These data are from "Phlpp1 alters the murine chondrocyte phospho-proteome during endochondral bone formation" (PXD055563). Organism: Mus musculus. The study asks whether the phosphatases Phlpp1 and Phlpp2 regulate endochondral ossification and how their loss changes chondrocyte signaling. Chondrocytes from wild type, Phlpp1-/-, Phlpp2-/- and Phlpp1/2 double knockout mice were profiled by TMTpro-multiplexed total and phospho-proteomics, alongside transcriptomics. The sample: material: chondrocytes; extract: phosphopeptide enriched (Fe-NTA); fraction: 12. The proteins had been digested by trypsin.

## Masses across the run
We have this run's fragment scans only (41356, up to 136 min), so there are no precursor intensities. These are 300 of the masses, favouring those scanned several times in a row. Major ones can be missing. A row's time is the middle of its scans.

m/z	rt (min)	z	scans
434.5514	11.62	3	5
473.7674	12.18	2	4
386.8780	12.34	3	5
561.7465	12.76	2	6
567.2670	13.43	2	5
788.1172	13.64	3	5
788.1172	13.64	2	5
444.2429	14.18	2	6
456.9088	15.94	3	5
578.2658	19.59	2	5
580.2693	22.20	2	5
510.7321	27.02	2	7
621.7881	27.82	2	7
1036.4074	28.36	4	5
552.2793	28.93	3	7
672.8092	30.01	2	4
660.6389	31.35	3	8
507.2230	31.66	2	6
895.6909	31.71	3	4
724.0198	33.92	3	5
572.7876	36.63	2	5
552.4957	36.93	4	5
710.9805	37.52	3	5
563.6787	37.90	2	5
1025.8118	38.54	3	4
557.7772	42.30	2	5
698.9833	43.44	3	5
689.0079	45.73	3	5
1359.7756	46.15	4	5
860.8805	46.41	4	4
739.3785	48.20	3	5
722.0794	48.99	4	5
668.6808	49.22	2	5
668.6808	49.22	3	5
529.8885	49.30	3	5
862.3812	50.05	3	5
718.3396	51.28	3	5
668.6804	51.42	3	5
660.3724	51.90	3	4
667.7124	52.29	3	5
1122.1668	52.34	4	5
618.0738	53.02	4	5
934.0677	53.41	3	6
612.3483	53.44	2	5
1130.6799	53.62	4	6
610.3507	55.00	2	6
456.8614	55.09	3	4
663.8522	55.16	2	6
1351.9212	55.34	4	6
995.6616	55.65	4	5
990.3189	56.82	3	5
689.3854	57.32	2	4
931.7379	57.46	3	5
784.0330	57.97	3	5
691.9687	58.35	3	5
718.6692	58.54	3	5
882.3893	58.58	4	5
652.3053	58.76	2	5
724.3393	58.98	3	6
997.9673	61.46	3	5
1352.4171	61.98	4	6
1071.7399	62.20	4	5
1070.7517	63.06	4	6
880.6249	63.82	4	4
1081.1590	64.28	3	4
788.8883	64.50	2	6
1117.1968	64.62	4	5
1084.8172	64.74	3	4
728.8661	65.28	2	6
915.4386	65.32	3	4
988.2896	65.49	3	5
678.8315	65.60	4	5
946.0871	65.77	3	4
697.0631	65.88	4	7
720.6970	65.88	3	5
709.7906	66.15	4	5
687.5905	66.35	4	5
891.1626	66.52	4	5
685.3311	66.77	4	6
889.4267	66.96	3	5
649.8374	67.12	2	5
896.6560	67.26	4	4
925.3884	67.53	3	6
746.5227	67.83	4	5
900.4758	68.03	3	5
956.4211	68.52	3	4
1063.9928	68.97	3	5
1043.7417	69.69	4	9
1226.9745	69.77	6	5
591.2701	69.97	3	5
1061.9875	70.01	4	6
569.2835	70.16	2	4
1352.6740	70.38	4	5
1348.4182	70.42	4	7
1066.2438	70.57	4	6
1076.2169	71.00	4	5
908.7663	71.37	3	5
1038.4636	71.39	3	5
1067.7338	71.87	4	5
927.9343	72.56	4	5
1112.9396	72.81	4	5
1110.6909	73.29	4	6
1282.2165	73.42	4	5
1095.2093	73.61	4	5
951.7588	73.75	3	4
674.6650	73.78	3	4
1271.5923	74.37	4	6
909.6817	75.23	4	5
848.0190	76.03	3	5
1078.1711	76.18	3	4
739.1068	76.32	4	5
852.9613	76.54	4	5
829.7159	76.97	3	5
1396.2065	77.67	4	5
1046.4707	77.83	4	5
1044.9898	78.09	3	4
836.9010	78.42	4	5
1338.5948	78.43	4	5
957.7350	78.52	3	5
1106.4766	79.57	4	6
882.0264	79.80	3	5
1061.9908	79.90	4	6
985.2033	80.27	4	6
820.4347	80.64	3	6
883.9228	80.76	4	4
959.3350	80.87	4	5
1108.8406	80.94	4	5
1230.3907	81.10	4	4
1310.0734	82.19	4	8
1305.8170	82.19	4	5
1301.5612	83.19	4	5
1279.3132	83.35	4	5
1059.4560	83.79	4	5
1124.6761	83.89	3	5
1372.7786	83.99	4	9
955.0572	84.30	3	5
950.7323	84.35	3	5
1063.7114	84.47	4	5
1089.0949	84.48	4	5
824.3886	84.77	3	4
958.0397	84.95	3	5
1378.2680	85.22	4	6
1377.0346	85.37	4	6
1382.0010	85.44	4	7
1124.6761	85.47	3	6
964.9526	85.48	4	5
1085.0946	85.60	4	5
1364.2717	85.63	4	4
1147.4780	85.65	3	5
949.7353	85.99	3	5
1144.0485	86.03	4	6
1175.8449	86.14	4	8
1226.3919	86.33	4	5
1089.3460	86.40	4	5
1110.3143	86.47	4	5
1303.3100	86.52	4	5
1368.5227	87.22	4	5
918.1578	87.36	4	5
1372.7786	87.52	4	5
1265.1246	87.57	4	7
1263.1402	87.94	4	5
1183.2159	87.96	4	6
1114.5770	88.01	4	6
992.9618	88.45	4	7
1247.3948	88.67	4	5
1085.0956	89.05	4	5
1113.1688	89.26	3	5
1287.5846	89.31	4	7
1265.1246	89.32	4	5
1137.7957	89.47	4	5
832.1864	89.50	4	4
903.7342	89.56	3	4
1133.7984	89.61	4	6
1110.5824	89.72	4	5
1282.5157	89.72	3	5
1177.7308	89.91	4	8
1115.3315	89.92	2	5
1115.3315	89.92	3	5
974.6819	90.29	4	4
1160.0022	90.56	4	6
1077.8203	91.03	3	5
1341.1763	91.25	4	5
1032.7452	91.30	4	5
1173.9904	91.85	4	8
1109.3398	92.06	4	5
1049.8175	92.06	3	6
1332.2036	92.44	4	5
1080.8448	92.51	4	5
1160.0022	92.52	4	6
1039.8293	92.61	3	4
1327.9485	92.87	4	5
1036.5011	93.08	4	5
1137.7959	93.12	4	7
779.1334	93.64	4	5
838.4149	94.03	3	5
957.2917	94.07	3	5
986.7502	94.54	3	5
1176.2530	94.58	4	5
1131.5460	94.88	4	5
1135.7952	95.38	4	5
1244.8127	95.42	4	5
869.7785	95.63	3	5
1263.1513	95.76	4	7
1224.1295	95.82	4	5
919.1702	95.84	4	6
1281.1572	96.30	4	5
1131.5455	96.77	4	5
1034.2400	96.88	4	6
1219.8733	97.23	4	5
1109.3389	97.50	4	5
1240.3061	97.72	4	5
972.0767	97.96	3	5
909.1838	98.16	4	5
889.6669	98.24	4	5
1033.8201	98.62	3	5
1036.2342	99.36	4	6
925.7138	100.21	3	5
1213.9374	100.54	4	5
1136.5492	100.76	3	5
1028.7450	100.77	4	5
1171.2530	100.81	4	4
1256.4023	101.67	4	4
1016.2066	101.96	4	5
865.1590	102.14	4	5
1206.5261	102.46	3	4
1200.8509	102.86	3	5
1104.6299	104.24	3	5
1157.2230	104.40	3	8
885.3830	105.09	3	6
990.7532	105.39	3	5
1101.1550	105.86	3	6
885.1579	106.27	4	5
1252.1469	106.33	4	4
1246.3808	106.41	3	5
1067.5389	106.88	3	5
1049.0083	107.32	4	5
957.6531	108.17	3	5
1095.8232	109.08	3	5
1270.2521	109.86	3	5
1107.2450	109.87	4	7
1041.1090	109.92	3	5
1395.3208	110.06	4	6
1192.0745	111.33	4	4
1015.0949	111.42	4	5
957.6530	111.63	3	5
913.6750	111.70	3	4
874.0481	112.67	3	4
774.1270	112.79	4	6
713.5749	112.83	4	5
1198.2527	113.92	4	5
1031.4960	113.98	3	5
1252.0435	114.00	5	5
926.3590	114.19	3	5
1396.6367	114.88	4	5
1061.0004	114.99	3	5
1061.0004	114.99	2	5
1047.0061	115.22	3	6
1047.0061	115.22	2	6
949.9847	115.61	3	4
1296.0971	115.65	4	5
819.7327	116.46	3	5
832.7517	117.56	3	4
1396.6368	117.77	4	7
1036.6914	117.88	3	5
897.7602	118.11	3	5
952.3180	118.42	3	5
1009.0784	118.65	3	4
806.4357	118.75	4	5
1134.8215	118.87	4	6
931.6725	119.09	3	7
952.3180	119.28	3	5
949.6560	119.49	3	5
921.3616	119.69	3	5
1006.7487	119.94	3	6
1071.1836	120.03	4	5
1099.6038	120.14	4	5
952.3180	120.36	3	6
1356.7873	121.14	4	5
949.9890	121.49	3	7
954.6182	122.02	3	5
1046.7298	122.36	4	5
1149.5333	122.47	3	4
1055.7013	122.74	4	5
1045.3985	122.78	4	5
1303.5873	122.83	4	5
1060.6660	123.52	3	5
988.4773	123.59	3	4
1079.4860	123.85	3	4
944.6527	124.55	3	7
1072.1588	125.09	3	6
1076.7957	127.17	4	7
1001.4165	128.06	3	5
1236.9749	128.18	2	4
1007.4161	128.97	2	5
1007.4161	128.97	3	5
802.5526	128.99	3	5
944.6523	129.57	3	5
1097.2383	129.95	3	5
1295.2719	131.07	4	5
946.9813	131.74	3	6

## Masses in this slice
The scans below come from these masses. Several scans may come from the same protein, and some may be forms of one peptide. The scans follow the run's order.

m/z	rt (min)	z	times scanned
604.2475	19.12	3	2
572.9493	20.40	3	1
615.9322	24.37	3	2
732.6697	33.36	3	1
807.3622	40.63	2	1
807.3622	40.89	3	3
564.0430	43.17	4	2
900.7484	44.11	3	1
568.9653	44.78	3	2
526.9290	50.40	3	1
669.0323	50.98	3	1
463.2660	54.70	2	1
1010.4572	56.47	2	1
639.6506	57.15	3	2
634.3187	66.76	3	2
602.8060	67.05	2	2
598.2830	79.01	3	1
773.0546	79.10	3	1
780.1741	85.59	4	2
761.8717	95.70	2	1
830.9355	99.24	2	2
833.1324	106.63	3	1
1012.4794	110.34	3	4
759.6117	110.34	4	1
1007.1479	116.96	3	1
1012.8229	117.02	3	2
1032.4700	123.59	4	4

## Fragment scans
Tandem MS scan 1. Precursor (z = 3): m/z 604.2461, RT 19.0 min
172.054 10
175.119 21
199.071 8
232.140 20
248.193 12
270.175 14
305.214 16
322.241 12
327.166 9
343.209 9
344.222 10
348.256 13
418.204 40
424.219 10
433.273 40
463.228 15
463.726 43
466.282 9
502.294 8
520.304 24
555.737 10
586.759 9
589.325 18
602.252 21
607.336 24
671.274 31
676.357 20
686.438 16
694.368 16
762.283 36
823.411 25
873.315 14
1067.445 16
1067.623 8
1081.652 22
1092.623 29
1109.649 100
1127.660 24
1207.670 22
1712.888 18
Candidates, best first:
  (tmtpro)-QSSSEQC(cam)S(ph)DGEGR	99%
From: Isoform 2 of TBC1 domain family member 4 (Tbc1d4, Q8BYJ6-2)
Annotated peaks:
175.119 y1 +R
232.140 y2 +G
418.204 y4 +GE
433.273 b1 +(tmtpro)-Q
520.304 b2 +S
607.336 b3 +S
694.368 b4 +S
823.411 b5 +E
602.252 y6-H3PO4
762.283 y7-H3PO4
502.294 b2-H2O
589.325 b3-H2O
676.357 b4-H2O
305.214 whole tag

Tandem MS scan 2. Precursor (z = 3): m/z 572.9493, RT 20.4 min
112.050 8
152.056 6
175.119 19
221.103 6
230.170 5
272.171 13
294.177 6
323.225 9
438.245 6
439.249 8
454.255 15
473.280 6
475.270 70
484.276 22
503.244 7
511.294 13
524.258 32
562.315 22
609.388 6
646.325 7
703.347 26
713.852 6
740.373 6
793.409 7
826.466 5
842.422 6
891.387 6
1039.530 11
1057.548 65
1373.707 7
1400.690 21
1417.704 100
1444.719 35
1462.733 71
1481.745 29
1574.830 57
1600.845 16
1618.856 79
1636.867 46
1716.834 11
Candidates, best first:
  (tmtpro)-STS(ph)PTRGGGGSAAAR	70%
  (tmtpro)-S(ph)TSPTRGGGGSAAAR	10%
  (tmtpro)-ST(ph)SPTRGGGGSAAAR	5%
The peaks do not settle the modification site.
From: Protein FAM117B (Fam117b, Q3U3E2)
Annotated peaks (best match):
175.119 y1 +R
646.325 y8
703.347 y9 +G
1057.548 y12 +PTR
842.422 y10-NH3
1039.530 y12-H2O
562.315 b3-H3PO4
1373.707 b13-H3PO4
1716.834 p

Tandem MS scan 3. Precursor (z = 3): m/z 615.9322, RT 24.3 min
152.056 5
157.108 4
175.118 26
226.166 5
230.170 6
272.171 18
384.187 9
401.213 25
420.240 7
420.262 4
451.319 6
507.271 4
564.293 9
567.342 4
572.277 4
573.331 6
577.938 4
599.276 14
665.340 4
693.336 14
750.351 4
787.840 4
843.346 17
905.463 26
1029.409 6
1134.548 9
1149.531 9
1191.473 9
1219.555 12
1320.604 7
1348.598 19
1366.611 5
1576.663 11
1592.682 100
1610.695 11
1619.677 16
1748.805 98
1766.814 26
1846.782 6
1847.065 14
Candidates, best first:
  (tmtpro)-EREADEDS(ph)EPER	90%
From: Ubiquitin carboxyl-terminal hydrolase 39 (Usp39, Q3TIX9)
Annotated peaks:
175.118 y1 +R
401.213 y3 +PE
905.463 b5
1149.531 b7 +ED
157.108 y1-H2O
384.187 y3-NH3
599.276 y5-H3PO4
843.346 y7-H3PO4
1029.409 y9-H3PO4
573.331 b2-NH3

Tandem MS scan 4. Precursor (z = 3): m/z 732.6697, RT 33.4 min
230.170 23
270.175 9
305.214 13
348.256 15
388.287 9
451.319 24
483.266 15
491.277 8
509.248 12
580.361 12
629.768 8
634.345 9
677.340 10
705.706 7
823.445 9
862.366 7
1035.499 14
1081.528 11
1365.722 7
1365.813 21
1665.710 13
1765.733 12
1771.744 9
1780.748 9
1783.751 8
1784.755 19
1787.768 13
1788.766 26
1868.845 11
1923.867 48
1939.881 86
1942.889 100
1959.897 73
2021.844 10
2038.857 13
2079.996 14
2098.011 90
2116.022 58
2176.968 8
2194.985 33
Candidates, best first:
  (tmtpro)-GEGERS(ph)DEENEEK(tmtpro)	90%
From: DNA-directed RNA polymerase III subunit RPC7 (Polr3g, Q6NXY9)
Annotated peaks:
451.319 y1 +K(tmtpro)
580.361 y2 +E
823.445 y4 +NE
1081.528 y6 +EE
491.277 b2 +(tmtpro)-GE
677.340 b4 +GE
509.248 b7-H3PO4^2+
305.214 whole tag

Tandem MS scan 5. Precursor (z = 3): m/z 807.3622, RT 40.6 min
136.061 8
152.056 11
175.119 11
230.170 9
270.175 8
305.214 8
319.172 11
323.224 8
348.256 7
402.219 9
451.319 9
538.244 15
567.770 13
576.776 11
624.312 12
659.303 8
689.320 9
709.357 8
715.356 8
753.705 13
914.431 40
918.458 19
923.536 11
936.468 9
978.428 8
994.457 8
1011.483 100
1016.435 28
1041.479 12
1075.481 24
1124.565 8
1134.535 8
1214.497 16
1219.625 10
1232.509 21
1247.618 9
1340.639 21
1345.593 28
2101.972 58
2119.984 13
Candidates, best first:
  (tmtpro)-GSRS(ph)EDSELPPQM(ox)ASEGSR	45%
  (tmtpro)-GS(ph)RSEDSELPPQM(ox)ASEGSR	45%
The peaks do not settle the modification site.
From: SH3 and PX domain-containing protein 2A (Sh3pxd2a, O89032)
Annotated peaks (best match):
175.119 y1 +R
319.172 y3 +GS
978.428 y9
1075.481 y10 +P
538.244 y10^2+
659.303 y12^2+ +EL
1016.435 b6
1232.509 b8 +SE
1345.593 b9 +L
689.320 y7-CH4SO
914.431 y9-CH4SO
1011.483 y10-CH4SO
1124.565 y11-CH4SO
1340.639 y13-CH4SO
402.219 b5-H3PO4^2+
918.458 b6-H3PO4
1134.535 b8-H3PO4
1214.497 b8-H2O
567.770 b8-H3PO4^2+
1247.618 b9-H3PO4
624.312 b9-H3PO4^2+
305.214 whole tag

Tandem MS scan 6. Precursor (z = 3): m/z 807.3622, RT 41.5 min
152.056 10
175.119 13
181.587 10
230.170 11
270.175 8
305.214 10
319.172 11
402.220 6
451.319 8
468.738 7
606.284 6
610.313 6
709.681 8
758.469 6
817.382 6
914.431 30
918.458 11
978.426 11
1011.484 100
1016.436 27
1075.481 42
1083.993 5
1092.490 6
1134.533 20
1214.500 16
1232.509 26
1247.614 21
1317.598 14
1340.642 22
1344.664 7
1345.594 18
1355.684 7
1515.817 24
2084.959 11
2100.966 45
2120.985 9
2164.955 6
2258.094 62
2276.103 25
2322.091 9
Candidates, best first:
  (tmtpro)-GSRS(ph)EDSELPPQM(ox)ASEGSR	50%
  (tmtpro)-GS(ph)RSEDSELPPQM(ox)ASEGSR	45%
The peaks do not settle the modification site.
From: SH3 and PX domain-containing protein 2A (Sh3pxd2a, O89032)
Annotated peaks (best match):
175.119 y1 +R
319.172 y3 +GS
606.284 y6 +ASE
978.426 y9 +PQM(ox)
1075.481 y10 +P
1317.598 y12 +EL
1016.436 b6
1232.509 b8 +SE
1345.594 b9 +L
817.382 y8-CH4SO
914.431 y9-CH4SO
1011.484 y10-CH4SO
1340.642 y13-CH4SO
402.220 b5-H3PO4^2+
918.458 b6-H3PO4
1134.533 b8-H3PO4
1214.500 b8-H2O
1247.614 b9-H3PO4
1344.664 b10-H3PO4
305.214 whole tag

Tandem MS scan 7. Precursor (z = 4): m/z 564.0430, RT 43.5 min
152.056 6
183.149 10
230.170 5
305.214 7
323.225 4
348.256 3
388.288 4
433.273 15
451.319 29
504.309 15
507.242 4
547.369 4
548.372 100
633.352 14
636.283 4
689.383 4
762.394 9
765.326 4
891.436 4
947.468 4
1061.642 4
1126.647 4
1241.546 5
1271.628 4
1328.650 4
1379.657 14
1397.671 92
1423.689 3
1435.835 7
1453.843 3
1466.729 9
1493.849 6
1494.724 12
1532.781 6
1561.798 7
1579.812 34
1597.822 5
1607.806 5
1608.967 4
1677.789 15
Candidates, best first:
  (tmtpro)-QAEEESHRGS(ph)PIPK(tmtpro)	98%
From: Deoxynucleotidyltransferase terminal-interacting protein 1 (Dnttip1, Q99LB0)
Annotated peaks:
451.319 y1 +K(tmtpro)
548.372 y2 +P
433.273 b1 +(tmtpro)-Q
504.309 b2 +A
633.352 b3 +E
762.394 b4 +E
891.436 b5 +E
1271.628 b8 +SHR
1328.650 b9 +G
1397.671 b10-H3PO4
1494.724 b11-H3PO4
1607.806 b12-H3PO4
305.214 whole tag

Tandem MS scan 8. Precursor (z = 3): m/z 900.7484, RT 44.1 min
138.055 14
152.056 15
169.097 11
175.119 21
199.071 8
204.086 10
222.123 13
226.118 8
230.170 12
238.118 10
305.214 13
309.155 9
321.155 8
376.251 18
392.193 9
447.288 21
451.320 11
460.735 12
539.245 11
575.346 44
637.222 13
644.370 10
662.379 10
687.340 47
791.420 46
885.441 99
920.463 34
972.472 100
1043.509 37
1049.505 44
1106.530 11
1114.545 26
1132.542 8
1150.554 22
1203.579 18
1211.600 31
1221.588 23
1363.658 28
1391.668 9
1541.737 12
Candidates, best first:
  (tmtpro)-AAQSEEETATS(ph)PAASPTPQSAER	95%
From: Eukaryotic translation initiation factor 3 subunit B (Eif3b, Q8JZQ9)
Annotated peaks:
175.119 y1 +R
687.340 y6
885.441 y8 +PT
972.472 y9 +S
1043.509 y10 +A
1114.545 y11 +A
1211.600 y12 +P
376.251 b1 +(tmtpro)-A
447.288 b2 +A
575.346 b3 +Q
662.379 b4 +S
791.420 b5 +E
920.463 b6 +E
1049.505 b7 +E
1150.554 b8 +T
1221.588 b9 +A
644.370 b4-H2O
1132.542 b8-H2O
1203.579 b9-H2O
1391.668 b11-H3PO4
169.097 internal-PA
226.118 internal-PQ
305.214 whole tag

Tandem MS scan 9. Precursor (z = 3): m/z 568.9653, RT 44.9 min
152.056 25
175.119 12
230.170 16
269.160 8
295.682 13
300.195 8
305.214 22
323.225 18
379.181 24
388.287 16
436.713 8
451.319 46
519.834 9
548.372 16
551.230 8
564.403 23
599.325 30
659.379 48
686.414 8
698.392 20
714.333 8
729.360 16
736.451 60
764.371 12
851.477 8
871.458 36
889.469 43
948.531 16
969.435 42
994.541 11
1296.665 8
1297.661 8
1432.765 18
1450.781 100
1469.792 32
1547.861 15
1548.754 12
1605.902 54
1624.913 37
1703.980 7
Candidates, best first: none found

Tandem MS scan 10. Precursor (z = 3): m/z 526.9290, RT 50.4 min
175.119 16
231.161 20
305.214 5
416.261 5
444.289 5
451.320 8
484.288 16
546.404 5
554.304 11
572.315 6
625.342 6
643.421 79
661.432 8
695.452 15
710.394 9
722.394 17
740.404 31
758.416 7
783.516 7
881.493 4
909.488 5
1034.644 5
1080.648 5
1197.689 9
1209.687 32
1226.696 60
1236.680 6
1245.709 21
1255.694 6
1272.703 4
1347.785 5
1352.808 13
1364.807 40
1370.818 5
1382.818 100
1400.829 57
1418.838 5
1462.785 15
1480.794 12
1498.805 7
Candidates, best first:
  (tmtpro)-RIS(ph)PASS(ph)LQR	70%
  (tmtpro)-RIS(ph)PAS(ph)SLQR	30%
The peaks do not settle the modification site.
From: SH3 and PX domain-containing protein 2A (Sh3pxd2a, O89032)
Annotated peaks (best match):
175.119 y1 +R
416.261 y3 +LQ
231.161 b1^2+ +(tmtpro)-R
909.488 b5
572.315 y5-H3PO4
740.404 y7-H3PO4
643.421 b3-H3PO4
546.404 a2
881.493 a5
305.214 whole tag

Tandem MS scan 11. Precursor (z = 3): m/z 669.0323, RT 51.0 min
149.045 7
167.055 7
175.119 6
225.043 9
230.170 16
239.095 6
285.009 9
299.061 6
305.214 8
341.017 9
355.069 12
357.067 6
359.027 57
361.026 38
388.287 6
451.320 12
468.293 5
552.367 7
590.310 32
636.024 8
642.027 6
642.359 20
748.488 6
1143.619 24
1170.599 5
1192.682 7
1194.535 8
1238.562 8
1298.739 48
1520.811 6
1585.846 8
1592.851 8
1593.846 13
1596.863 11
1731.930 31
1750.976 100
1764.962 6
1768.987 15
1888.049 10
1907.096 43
Candidates, best first:
  (tmtpro)-K(tmtpro)ES(ph)QEYTK(tmtpro)	90%
From: Phosphorylated adapter RNA export protein (Phax, Q9JJT9)
Annotated peaks:
451.320 y1 +K(tmtpro)
552.367 y2 +T
1170.599 y7-H3PO4
468.293 b3-H3PO4^2+
1143.619 b4-H2O
1192.682 b5-H3PO4
305.214 whole tag

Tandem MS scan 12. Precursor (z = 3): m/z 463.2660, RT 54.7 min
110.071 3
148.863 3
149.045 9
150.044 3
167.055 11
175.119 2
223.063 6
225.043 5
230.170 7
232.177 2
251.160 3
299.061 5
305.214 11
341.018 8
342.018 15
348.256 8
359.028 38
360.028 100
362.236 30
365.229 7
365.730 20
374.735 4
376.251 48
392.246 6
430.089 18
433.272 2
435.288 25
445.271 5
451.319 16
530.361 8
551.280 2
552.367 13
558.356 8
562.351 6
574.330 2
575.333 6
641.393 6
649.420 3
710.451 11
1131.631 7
Candidates, best first:
  (tmtpro)-GPVT(ph)PTK(tmtpro)	99%
From: Transcription factor MafK (Mafk, Q61827)
Annotated peaks:
451.319 y1 +K(tmtpro)
552.367 y2 +T
649.420 y3 +P
362.236 b1 +(tmtpro)-G
558.356 b3 +PV
641.393 b4-H3PO4
530.361 a3
305.214 whole tag

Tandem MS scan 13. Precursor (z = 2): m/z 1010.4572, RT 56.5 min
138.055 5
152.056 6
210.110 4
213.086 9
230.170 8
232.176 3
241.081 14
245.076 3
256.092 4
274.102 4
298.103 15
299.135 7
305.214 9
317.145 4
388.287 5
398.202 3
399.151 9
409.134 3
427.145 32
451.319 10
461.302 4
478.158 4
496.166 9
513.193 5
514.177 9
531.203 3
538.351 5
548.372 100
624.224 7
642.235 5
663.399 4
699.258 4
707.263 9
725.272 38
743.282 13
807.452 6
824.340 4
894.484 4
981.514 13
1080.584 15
Candidates, best first:
  (ac)-S(ph)EGESQTVVSSGSDPK(tmtpro)	99%
From: Nuclear receptor-binding protein (Nrbp1, Q99J45)
Annotated peaks:
451.319 y1 +K(tmtpro)
548.372 y2 +P
663.399 y3 +D
807.452 y5 +GS
894.484 y6 +S
981.514 y7 +S
1080.584 y8 +V
241.081 b2-H3PO4
298.103 b3-H3PO4
427.145 b4-H3PO4
514.177 b5-H3PO4
642.235 b6-H3PO4
743.282 b7-H3PO4
213.086 internal-DP
256.092 internal-GES-H2O
274.102 internal-GES
299.135 internal-SQT-H2O
317.145 internal-SQT
305.214 whole tag

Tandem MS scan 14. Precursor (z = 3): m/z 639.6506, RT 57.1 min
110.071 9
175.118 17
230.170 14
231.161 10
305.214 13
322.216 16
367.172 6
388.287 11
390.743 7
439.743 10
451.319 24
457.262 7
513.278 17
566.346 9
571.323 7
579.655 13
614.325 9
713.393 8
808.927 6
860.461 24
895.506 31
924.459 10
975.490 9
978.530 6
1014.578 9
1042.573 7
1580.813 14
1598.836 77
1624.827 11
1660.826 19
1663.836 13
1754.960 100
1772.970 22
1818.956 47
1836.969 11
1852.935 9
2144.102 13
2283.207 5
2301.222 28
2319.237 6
Candidates, best first:
  (tmtpro)-RLS(ph)HDFVTPAM(ox)SR	99%
From: Borealin (Cdca8, Q8BHX3)
Annotated peaks:
175.118 y1 +R
924.459 y8
231.161 b1^2+ +(tmtpro)-R
513.278 y5-CH4SO
614.325 y6-CH4SO
322.216 b3-H3PO4^2+
860.461 b4-H2O
390.743 b4-H3PO4^2+
895.506 b5-H3PO4
975.490 b5-H2O
1042.573 b6-H3PO4
571.323 b7-H3PO4^2+
713.393 a3
110.071 immonium H
305.214 whole tag

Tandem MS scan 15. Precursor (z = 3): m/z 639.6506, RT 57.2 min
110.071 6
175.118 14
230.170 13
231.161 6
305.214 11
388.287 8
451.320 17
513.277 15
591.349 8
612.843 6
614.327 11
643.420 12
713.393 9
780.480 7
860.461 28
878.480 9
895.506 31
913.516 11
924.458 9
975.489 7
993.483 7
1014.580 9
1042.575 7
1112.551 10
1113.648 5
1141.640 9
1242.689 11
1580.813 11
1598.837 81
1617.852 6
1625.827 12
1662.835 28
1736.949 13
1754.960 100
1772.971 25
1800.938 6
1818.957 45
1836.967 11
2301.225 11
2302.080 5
The same precursor as scan 14 and at about the same time. The peaks in common include scan 14's b1^2+, y1 and y8.
Candidates, best first:
  (tmtpro)-RLS(ph)HDFVTPAM(ox)SR	99%
From: Borealin (Cdca8, Q8BHX3)
Annotated peaks:
175.118 y1 +R
924.458 y8
231.161 b1^2+ +(tmtpro)-R
993.483 b5
513.277 y5-CH4SO
614.327 y6-CH4SO
1112.551 y10-CH4SO
643.420 b3-H3PO4
780.480 b4-H3PO4
860.461 b4-H2O
895.506 b5-H3PO4
975.489 b5-H2O
1042.575 b6-H3PO4
1141.640 b7-H3PO4
1242.689 b8-H3PO4
713.393 a3
110.071 immonium H
305.214 whole tag

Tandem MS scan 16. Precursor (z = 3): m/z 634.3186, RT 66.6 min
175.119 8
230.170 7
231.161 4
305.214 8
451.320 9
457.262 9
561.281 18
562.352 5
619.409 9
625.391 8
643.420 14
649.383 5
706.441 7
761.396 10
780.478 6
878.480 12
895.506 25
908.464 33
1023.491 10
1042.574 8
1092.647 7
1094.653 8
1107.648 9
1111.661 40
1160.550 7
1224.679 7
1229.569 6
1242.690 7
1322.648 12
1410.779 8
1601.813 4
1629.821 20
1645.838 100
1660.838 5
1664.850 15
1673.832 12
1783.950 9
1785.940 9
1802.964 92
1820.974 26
Relative to scan 14, this peptide measures about 16.00 Da lighter. Recurring here: scan 14's b1^2+ and y1. Shifted by that mass: scan 14's y8 to 908.464.
Candidates, best first:
  (tmtpro)-RLS(ph)HDFVTPAMSR	99%
From: Borealin (Cdca8, Q8BHX3)
Annotated peaks:
175.119 y1 +R
561.281 y5
761.396 y7 +VT
908.464 y8 +F
1023.491 y9 +D
1160.550 y10 +H
231.161 b1^2+ +(tmtpro)-R
1229.569 y11-H3PO4
643.420 b3-H3PO4
780.478 b4-H3PO4
895.506 b5-H3PO4
1042.574 b6-H3PO4
1242.690 b8-H3PO4
1322.648 b8-H2O
1410.779 b10-H3PO4
305.214 whole tag

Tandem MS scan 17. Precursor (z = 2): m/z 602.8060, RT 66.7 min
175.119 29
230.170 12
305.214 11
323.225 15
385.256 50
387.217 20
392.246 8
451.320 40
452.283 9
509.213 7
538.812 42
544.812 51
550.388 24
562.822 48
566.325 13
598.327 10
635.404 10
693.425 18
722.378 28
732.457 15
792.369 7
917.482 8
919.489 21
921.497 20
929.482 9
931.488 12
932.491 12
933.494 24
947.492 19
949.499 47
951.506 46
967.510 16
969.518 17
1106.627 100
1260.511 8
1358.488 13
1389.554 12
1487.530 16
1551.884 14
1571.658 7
Candidates, best first:
  (tmtpro)-FGGSS(ph)PLR	90%
  (tmtpro)-FGGS(ph)SPLR	5%
The peaks do not settle the modification site.
From: Transcription factor Sp7 (Sp7, Q8VI67)
Annotated peaks (best match):
175.119 y1 +R
385.256 y3 +PL
452.283 b1 +(tmtpro)-F
566.325 b3 +GG
598.327 y6-H3PO4
722.378 b5-H3PO4
305.214 whole tag

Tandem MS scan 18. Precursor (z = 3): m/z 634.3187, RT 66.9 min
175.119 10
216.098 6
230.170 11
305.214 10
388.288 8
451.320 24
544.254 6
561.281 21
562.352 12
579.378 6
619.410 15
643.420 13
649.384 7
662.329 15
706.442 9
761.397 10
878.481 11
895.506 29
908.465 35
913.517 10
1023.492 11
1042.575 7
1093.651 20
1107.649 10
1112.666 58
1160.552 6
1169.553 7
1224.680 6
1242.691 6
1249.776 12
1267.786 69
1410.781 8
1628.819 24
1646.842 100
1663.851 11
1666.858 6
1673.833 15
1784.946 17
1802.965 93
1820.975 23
Same precursor as scan 16 and at about the same time. Recurring here: scan 16's y1, y5, y7, y8, y9 and y10.
Candidates, best first:
  (tmtpro)-RLS(ph)HDFVTPAMSR	99%
From: Borealin (Cdca8, Q8BHX3)
Annotated peaks:
175.119 y1 +R
561.281 y5
662.329 y6 +T
761.397 y7 +V
908.465 y8 +F
1023.492 y9 +D
1160.552 y10 +H
544.254 y5-NH3
643.420 b3-H3PO4
895.506 b5-H3PO4
1042.575 b6-H3PO4
1242.691 b8-H3PO4
1410.781 b10-H3PO4
305.214 whole tag

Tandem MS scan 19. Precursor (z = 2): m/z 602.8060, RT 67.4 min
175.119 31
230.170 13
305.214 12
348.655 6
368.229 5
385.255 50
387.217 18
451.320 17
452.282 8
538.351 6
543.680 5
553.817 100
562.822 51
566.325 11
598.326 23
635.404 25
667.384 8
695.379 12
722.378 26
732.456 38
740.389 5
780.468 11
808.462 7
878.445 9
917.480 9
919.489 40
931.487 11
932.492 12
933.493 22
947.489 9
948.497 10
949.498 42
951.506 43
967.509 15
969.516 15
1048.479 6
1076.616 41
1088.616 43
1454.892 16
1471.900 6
The same precursor as scan 17. Shared peaks include scan 17's b1, b3, y1 and y3.
Candidates, best first:
  (tmtpro)-FGGSS(ph)PLR	90%
  (tmtpro)-FGGS(ph)SPLR	10%
The peaks do not settle the modification site.
From: Transcription factor Sp7 (Sp7, Q8VI67)
Annotated peaks (best match):
175.119 y1 +R
385.255 y3 +PL
348.655 y6^2+ +GSS(ph)
452.282 b1 +(tmtpro)-F
566.325 b3 +GG
368.229 y3-NH3
598.326 y6-H3PO4
722.378 b5-H3PO4
553.817 p-H3PO4^2+
305.214 whole tag

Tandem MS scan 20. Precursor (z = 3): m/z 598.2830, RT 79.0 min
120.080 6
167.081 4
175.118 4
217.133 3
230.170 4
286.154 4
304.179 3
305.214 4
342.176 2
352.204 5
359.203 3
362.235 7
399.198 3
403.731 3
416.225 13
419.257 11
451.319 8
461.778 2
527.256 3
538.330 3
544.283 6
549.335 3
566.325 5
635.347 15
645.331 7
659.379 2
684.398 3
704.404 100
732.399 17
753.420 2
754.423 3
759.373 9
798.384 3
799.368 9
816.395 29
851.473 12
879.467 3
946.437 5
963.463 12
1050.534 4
Candidates, best first:
  (tmtpro)-GGFS(ph)PFGNTQGPSR	99%
From: Rab3 GTPase-activating protein non-catalytic subunit (Rab3gap2, Q8BMG7)
Annotated peaks:
175.118 y1 +R
359.203 y3 +PS
416.225 y4 +G
544.283 y5 +Q
645.331 y6 +T
759.373 y7 +N
816.395 y8 +G
963.463 y9 +F
362.235 b1 +(tmtpro)-G
419.257 b2 +G
566.325 b3 +F
342.176 y3-NH3
399.198 y4-NH3
527.256 y5-NH3
798.384 y8-H2O
799.368 y8-NH3
946.437 y9-NH3
635.347 b4-H3PO4
732.399 b5-H3PO4
879.467 b6-H3PO4
1050.534 b8-H3PO4
538.330 a3
120.080 immonium F
305.214 whole tag

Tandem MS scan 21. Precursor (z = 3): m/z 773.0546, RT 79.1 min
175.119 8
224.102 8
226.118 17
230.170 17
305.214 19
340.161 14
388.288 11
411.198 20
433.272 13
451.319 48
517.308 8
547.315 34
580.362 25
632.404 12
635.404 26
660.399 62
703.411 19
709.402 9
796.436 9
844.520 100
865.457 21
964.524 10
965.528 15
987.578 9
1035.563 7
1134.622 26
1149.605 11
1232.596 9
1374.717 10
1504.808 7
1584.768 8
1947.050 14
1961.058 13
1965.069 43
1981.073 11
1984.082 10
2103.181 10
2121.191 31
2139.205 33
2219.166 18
Candidates, best first:
  (tmtpro)-FLEQSRS(ph)PSVS(ph)PSK(tmtpro)	50%
  (tmtpro)-FLEQS(ph)RSPSVS(ph)PSK(tmtpro)	30%
The peaks do not settle the modification site.
From: Syndetin (Vps50, Q8CI71), if the peptide is right
Annotated peaks (best match):
451.319 y1 +K(tmtpro)
635.404 y3 +PS
1232.596 b7
987.578 y7-H3PO4
1134.622 b7-H3PO4
709.402 b10-H3PO4^2+
1584.768 b11-H3PO4
305.214 whole tag

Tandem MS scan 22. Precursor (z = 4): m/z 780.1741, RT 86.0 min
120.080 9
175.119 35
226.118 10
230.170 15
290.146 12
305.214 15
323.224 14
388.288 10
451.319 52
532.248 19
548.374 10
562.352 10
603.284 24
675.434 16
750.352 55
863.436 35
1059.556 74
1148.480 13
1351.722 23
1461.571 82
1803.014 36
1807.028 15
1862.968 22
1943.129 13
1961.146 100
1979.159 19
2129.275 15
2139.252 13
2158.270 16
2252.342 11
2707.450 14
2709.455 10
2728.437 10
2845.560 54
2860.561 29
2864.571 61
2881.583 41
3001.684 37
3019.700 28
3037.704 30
Candidates, best first:
  (tmtpro)-GVTIPYRPK(tmtpro)PSSS(ph)PVIFAGGQDR	50%
  (tmtpro)-GVTIPYRPK(tmtpro)PSS(ph)SPVIFAGGQDR	15%
  (tmtpro)-GVTIPYRPK(tmtpro)PS(ph)SSPVIFAGGQDR	10%
  (tmtpro)-GVTIPY(ph)RPK(tmtpro)PSSSPVIFAGGQDR	10%
The peaks do not settle the modification site.
From: Poly(rC)-binding protein 2 (Pcbp2, Q61990)
Annotated peaks (best match):
175.119 y1 +R
290.146 y2 +D
532.248 y5 +GGQ
603.284 y6 +A
750.352 y7 +F
863.436 y8 +I
1059.556 y10 +PV
562.352 b3 +(tmtpro)-GVT
675.434 b4 +I
1961.146 b13-H3PO4
2845.560 b22-H3PO4
120.080 immonium F
305.214 whole tag

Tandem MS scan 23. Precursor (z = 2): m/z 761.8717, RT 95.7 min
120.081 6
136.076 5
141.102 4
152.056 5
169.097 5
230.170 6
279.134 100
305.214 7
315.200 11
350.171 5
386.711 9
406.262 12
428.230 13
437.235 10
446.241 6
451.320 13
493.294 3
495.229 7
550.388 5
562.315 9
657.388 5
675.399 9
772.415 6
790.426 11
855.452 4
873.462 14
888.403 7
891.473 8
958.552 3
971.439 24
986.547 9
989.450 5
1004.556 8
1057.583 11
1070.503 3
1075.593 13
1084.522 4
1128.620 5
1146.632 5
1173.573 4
Candidates, best first:
  (tmtpro)-TSS(ph)LDTLAAPY	95%
From: Protein FAM117B (Fam117b, Q3U3E2)
Annotated peaks:
279.134 y2 +PY
350.171 y3 +A
406.262 b1 +(tmtpro)-T
493.294 b2 +S
888.403 b5 +S(ph)LD
989.450 b6 +T
1173.573 b8 +LA
562.315 b3-H3PO4
675.399 b4-H3PO4
790.426 b5-H3PO4
891.473 b6-H3PO4
971.439 b6-H2O
1004.556 b7-H3PO4
1084.522 b7-H2O
1075.593 b8-H3PO4
1146.632 b9-H3PO4
141.102 internal-AP-CO
169.097 internal-AP
136.076 immonium Y
305.214 whole tag

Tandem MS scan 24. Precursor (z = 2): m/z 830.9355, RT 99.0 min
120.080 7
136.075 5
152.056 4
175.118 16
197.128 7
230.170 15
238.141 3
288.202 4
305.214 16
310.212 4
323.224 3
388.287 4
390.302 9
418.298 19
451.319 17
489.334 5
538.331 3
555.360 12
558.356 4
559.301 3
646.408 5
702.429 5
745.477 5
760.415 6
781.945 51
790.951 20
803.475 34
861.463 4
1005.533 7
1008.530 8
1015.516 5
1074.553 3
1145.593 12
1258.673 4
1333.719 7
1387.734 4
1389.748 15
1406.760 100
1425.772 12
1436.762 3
Candidates, best first:
  (tmtpro)-LAS(ph)SDTFPVIAR	98%
From: Cyclin-dependent kinase inhibitor 1C (Cdkn1c, P49919)
Annotated peaks:
175.118 y1 +R
555.360 y5
702.429 y6 +F
803.475 y7 +T
1005.533 y9 +SD
418.298 b1 +(tmtpro)-L
489.334 b2 +A
538.331 y5-NH3
1074.553 y10-H3PO4
1145.593 y11-H3PO4
558.356 b3-H3PO4
760.415 b5-H3PO4
861.463 b6-H3PO4
1008.530 b7-H3PO4
390.302 a1
781.945 p-H3PO4^2+
197.128 internal-PV
310.212 internal-PVI
120.080 immonium F
305.214 whole tag

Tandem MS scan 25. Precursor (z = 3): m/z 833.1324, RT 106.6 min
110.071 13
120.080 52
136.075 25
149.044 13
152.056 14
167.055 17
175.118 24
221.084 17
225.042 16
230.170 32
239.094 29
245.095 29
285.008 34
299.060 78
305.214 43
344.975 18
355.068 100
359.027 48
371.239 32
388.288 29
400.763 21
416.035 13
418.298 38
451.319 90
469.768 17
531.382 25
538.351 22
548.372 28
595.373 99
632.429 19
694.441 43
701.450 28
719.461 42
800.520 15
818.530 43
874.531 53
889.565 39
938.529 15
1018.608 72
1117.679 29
Candidates, best first:
  (tmtpro)-LITSVAEVVNNDPM(ox)VGSK(tmtpro)	99%
From: Glycogen phosphorylase, liver form (Pygl, Q9ET01)
Annotated peaks:
451.319 y1 +K(tmtpro)
538.351 y2 +S
595.373 y3 +G
694.441 y4 +V
938.529 y6 +PM(ox)
469.768 y6^2+
418.298 b1 +(tmtpro)-L
531.382 b2 +I
632.429 b3 +T
719.461 b4 +S
818.530 b5 +V
889.565 b6 +A
1018.608 b7 +E
1117.679 b8 +V
874.531 y6-CH4SO
701.450 b4-H2O
800.520 b5-H2O
245.095 internal-PM(ox)
305.214 whole tag

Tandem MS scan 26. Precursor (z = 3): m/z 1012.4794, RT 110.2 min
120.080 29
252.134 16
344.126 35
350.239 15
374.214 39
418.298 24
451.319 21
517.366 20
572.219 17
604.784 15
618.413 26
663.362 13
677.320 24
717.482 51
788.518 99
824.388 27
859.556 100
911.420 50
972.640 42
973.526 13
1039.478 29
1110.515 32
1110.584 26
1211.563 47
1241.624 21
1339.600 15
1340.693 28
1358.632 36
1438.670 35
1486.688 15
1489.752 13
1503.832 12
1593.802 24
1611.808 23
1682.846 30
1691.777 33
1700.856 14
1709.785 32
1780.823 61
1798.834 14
Candidates, best first:
  (tmtpro)-IVTVAAISQDSNPAT(ph)PNVSTNM(ox)EEF	60%
  (tmtpro)-IVTVAAISQDSNPATPNVS(ph)TNM(ox)EEF	20%
  (tmtpro)-IVTVAAISQDSNPATPNVST(ph)NM(ox)EEF	10%
The peaks do not settle the modification site.
From: Transcription factor Sp4 (Sp4, Q62445)
Annotated peaks (best match):
418.298 b1 +(tmtpro)-I
517.366 b2 +V
618.413 b3 +T
717.482 b4 +V
788.518 b5 +A
859.556 b6 +A
972.640 b7 +I
1503.832 b12
120.080 immonium F

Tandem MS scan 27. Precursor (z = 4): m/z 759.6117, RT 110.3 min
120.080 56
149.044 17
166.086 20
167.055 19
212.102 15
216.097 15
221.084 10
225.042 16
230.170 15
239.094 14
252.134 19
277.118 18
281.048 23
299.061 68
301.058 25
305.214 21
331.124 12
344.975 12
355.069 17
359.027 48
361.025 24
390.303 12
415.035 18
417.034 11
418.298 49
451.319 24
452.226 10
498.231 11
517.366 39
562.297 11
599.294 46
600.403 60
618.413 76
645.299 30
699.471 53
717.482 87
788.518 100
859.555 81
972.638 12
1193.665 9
Candidates, best first:
  (tmtpro)-IVTVAAISQDSNPAT(ph)PNVSTNM(ox)EEF	30%
  (tmtpro)-IVTVAAIS(ph)QDSNPATPNVSTNM(ox)EEF	20%
  (tmtpro)-IVTVAAISQDSNPATPNVS(ph)TNM(ox)EEF	15%
  (tmtpro)-IVTVAAISQDS(ph)NPATPNVSTNM(ox)EEF	10%
The peaks do not settle the modification site.
From: Transcription factor Sp4 (Sp4, Q62445), if the peptide is right
Annotated peaks (best match):
166.086 y1 +F
418.298 b1 +(tmtpro)-I
517.366 b2 +V
618.413 b3 +T
717.482 b4 +V
788.518 b5 +A
859.555 b6 +A
972.638 b7 +I
277.118 y2-H2O
600.403 b3-H2O
699.471 b4-H2O
390.303 a1
212.102 internal-NP
216.097 internal-SQ
331.124 internal-SQD
120.080 immonium F
305.214 whole tag

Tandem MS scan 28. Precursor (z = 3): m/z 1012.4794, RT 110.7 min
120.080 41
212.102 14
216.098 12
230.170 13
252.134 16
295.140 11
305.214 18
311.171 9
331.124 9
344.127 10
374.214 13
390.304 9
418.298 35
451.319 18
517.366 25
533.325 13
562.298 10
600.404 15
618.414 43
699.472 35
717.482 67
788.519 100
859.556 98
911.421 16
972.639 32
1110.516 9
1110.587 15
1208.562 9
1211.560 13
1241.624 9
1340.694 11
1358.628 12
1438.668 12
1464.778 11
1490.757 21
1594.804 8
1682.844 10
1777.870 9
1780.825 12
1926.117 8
Candidates, best first:
  (tmtpro)-IVTVAAISQDSNPAT(ph)PNVSTNM(ox)EEF	45%
  (tmtpro)-IVTVAAISQDSNPATPNVS(ph)TNM(ox)EEF	15%
  (tmtpro)-IVTVAAIS(ph)QDSNPATPNVSTNM(ox)EEF	10%
  (tmtpro)-IVTVAAISQDS(ph)NPATPNVSTNM(ox)EEF	10%
The peaks do not settle the modification site.
From: Transcription factor Sp4 (Sp4, Q62445), if the peptide is right
Annotated peaks (best match):
418.298 b1 +(tmtpro)-I
517.366 b2 +V
618.414 b3 +T
717.482 b4 +V
788.519 b5 +A
859.556 b6 +A
972.639 b7 +I
600.404 b3-H2O
699.472 b4-H2O
390.304 a1
212.102 internal-NP
216.098 internal-SQ
311.171 internal-PNV
331.124 internal-SQD
120.080 immonium F
305.214 whole tag

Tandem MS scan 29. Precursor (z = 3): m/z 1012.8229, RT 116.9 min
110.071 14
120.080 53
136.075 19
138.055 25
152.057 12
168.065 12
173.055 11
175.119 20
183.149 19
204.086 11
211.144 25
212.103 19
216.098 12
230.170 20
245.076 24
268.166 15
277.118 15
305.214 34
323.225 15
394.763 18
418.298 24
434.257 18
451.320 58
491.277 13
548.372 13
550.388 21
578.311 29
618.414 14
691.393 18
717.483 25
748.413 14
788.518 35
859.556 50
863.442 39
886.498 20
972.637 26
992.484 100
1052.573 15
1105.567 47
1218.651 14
Candidates, best first:
  (tmtpro)-IVTVAAISQDSNPAT(ph)PNVSTNM(ox)EEF isolated at M+1	35%
  (tmtpro)-IVTVAAISQDSNPATPNVS(ph)TNM(ox)EEF isolated at M+1	10%
  (tmtpro)-IVTVAAIS(ph)QDSNPATPNVSTNM(ox)EEF isolated at M+1	10%
  (tmtpro)-IVTVAAISQDS(ph)NPATPNVSTNM(ox)EEF isolated at M+1	5%
The peaks do not settle the modification site.
From: Transcription factor Sp4 (Sp4, Q62445), if the peptide is right
Annotated peaks (best match):
418.298 b1 +(tmtpro)-I
618.414 b3 +VT
717.483 b4 +V
788.518 b5 +A
859.556 b6 +A
972.637 b7 +I
277.118 y2-H2O
120.080 immonium F
305.214 whole tag

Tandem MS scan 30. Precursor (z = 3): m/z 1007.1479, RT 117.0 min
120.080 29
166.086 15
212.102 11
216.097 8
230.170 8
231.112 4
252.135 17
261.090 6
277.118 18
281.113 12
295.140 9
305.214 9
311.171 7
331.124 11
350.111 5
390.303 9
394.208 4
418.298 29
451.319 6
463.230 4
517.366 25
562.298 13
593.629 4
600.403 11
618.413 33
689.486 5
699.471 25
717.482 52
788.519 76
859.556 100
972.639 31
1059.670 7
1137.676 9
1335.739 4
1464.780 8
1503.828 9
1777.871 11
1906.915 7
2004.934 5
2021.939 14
Candidates, best first:
  (tmtpro)-IVTVAAISQDSNPAT(ph)PNVSTNMEEF	55%
  (tmtpro)-IVTVAAISQDSNPATPNVS(ph)TNMEEF	20%
  (tmtpro)-IVTVAAISQDSNPATPNVST(ph)NMEEF	10%
The peaks do not settle the modification site.
From: Transcription factor Sp4 (Sp4, Q62445)
Annotated peaks (best match):
166.086 y1 +F
418.298 b1 +(tmtpro)-I
517.366 b2 +V
618.413 b3 +T
717.482 b4 +V
788.519 b5 +A
859.556 b6 +A
972.639 b7 +I
1059.670 b8 +S
1503.828 b12
277.118 y2-H2O
600.403 b3-H2O
699.471 b4-H2O
390.303 a1
689.486 a4
212.102 internal-NP
216.097 internal-SQ
261.090 internal-ME
311.171 internal-PNV
331.124 internal-SQD
350.111 internal-PAT(ph)
120.080 immonium F
305.214 whole tag

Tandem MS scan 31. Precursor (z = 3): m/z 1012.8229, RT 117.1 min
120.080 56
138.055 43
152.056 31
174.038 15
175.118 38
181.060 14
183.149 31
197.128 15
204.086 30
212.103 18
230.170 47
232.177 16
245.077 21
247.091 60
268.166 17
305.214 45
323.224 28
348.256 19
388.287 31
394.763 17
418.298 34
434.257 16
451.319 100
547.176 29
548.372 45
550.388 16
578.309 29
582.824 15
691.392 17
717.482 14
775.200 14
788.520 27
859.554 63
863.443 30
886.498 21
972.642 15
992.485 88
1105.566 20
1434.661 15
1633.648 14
Candidates, best first:
  (tmtpro)-IVTVAAISQDSNPAT(ph)PNVSTNM(ox)EEF isolated at M+1	25%
  (tmtpro)-IVTVAAIS(ph)QDSNPATPNVSTNM(ox)EEF isolated at M+1	10%
  (tmtpro)-IVTVAAISQDSNPATPNVS(ph)TNM(ox)EEF isolated at M+1	10%
  (tmtpro)-IVTVAAISQDS(ph)NPATPNVSTNM(ox)EEF isolated at M+1	5%
The peaks do not settle the modification site.
From: Transcription factor Sp4 (Sp4, Q62445), if the peptide is right
Annotated peaks (best match):
418.298 b1 +(tmtpro)-I
717.482 b4 +VTV
788.520 b5 +A
859.554 b6 +A
972.642 b7 +I
120.080 immonium F
305.214 whole tag

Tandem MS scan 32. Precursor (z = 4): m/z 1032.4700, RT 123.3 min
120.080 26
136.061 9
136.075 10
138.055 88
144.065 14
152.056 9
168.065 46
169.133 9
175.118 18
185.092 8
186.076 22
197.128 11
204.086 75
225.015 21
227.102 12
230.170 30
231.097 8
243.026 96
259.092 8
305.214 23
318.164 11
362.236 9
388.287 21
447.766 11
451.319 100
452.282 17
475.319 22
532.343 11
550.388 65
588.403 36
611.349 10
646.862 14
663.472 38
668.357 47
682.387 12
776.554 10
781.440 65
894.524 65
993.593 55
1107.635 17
Candidates, best first: no confident match

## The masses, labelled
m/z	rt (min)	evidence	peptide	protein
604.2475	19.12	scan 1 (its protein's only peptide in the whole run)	(tmtpro)-QSSSEQC(cam)S(ph)DGEGR	Tbc1d4 (rests on one peptide)
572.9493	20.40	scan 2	(tmtpro)-STS(ph)PTRGGGGSAAAR (site uncertain)	Fam117b
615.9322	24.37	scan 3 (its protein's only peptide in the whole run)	(tmtpro)-EREADEDS(ph)EPER	Usp39 (rests on one peptide)
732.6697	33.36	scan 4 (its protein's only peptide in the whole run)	(tmtpro)-GEGERS(ph)DEENEEK(tmtpro)	Polr3g (rests on one peptide)
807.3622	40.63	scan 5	(tmtpro)-GSRS(ph)EDSELPPQM(ox)ASEGSR (site uncertain)	Sh3pxd2a
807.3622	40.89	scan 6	(tmtpro)-GSRS(ph)EDSELPPQM(ox)ASEGSR (site uncertain)	Sh3pxd2a
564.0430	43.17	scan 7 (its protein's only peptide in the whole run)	(tmtpro)-QAEEESHRGS(ph)PIPK(tmtpro)	Dnttip1 (rests on one peptide)
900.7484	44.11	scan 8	(tmtpro)-AAQSEEETATS(ph)PAASPTPQSAER	Eif3b
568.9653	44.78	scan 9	unassigned	-
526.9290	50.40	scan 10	(tmtpro)-RIS(ph)PASS(ph)LQR (site uncertain)	Sh3pxd2a
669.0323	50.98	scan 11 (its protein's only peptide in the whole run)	(tmtpro)-K(tmtpro)ES(ph)QEYTK(tmtpro)	Phax (rests on one peptide)
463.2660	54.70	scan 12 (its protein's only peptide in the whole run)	(tmtpro)-GPVT(ph)PTK(tmtpro)	Mafk (rests on one peptide)
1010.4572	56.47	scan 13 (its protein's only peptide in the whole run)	(ac)-S(ph)EGESQTVVSSGSDPK(tmtpro)	Nrbp1 (rests on one peptide)
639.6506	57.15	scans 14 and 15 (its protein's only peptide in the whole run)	(tmtpro)-RLS(ph)HDFVTPAM(ox)SR	Cdca8 (rests on one peptide)
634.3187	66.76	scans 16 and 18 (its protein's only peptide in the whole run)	(tmtpro)-RLS(ph)HDFVTPAMSR	Cdca8 (rests on one peptide)
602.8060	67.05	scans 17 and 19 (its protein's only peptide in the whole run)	(tmtpro)-FGGSS(ph)PLR (site uncertain)	Sp7 (rests on one peptide)
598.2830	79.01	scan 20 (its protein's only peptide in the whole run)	(tmtpro)-GGFS(ph)PFGNTQGPSR	Rab3gap2 (rests on one peptide)
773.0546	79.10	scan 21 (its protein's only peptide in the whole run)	(tmtpro)-FLEQSRS(ph)PSVS(ph)PSK(tmtpro) (uncertain)	Vps50, if the peptide is right (rests on one peptide)
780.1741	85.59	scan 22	(tmtpro)-GVTIPYRPK(tmtpro)PSSS(ph)PVIFAGGQDR (site uncertain)	Pcbp2
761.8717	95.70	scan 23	(tmtpro)-TSS(ph)LDTLAAPY	Fam117b
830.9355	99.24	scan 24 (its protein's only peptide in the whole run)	(tmtpro)-LAS(ph)SDTFPVIAR	Cdkn1c (rests on one peptide)
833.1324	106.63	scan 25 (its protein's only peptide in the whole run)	(tmtpro)-LITSVAEVVNNDPM(ox)VGSK(tmtpro)	Pygl (rests on one peptide)
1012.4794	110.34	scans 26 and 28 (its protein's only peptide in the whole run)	(tmtpro)-IVTVAAISQDSNPAT(ph)PNVSTNM(ox)EEF (site uncertain)	Sp4 (rests on one peptide)
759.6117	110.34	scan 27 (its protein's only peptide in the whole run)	(tmtpro)-IVTVAAISQDSNPAT(ph)PNVSTNM(ox)EEF (only a guess)	Sp4, if the peptide is right (rests on one peptide)
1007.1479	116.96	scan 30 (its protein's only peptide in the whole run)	(tmtpro)-IVTVAAISQDSNPAT(ph)PNVSTNMEEF (site uncertain)	Sp4 (rests on one peptide)
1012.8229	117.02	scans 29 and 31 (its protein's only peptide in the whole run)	(tmtpro)-IVTVAAISQDSNPAT(ph)PNVSTNM(ox)EEF isolated at M+1 (only a guess)	Sp4, if the peptide is right (rests on one peptide)
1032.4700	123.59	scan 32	unassigned	-

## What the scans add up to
- Scans 2 and 23: 2 peptides of Protein FAM117B (Fam117b, Q3U3E2). These scans cover residues 86-100 and 214-224 of its 584 residues.
- Scans 5, 6 and 10: 2 peptides of SH3 and PX domain-containing protein 2A (Sh3pxd2a, O89032). These scans cover residues 590-599 and 791-809 of its 1124 residues.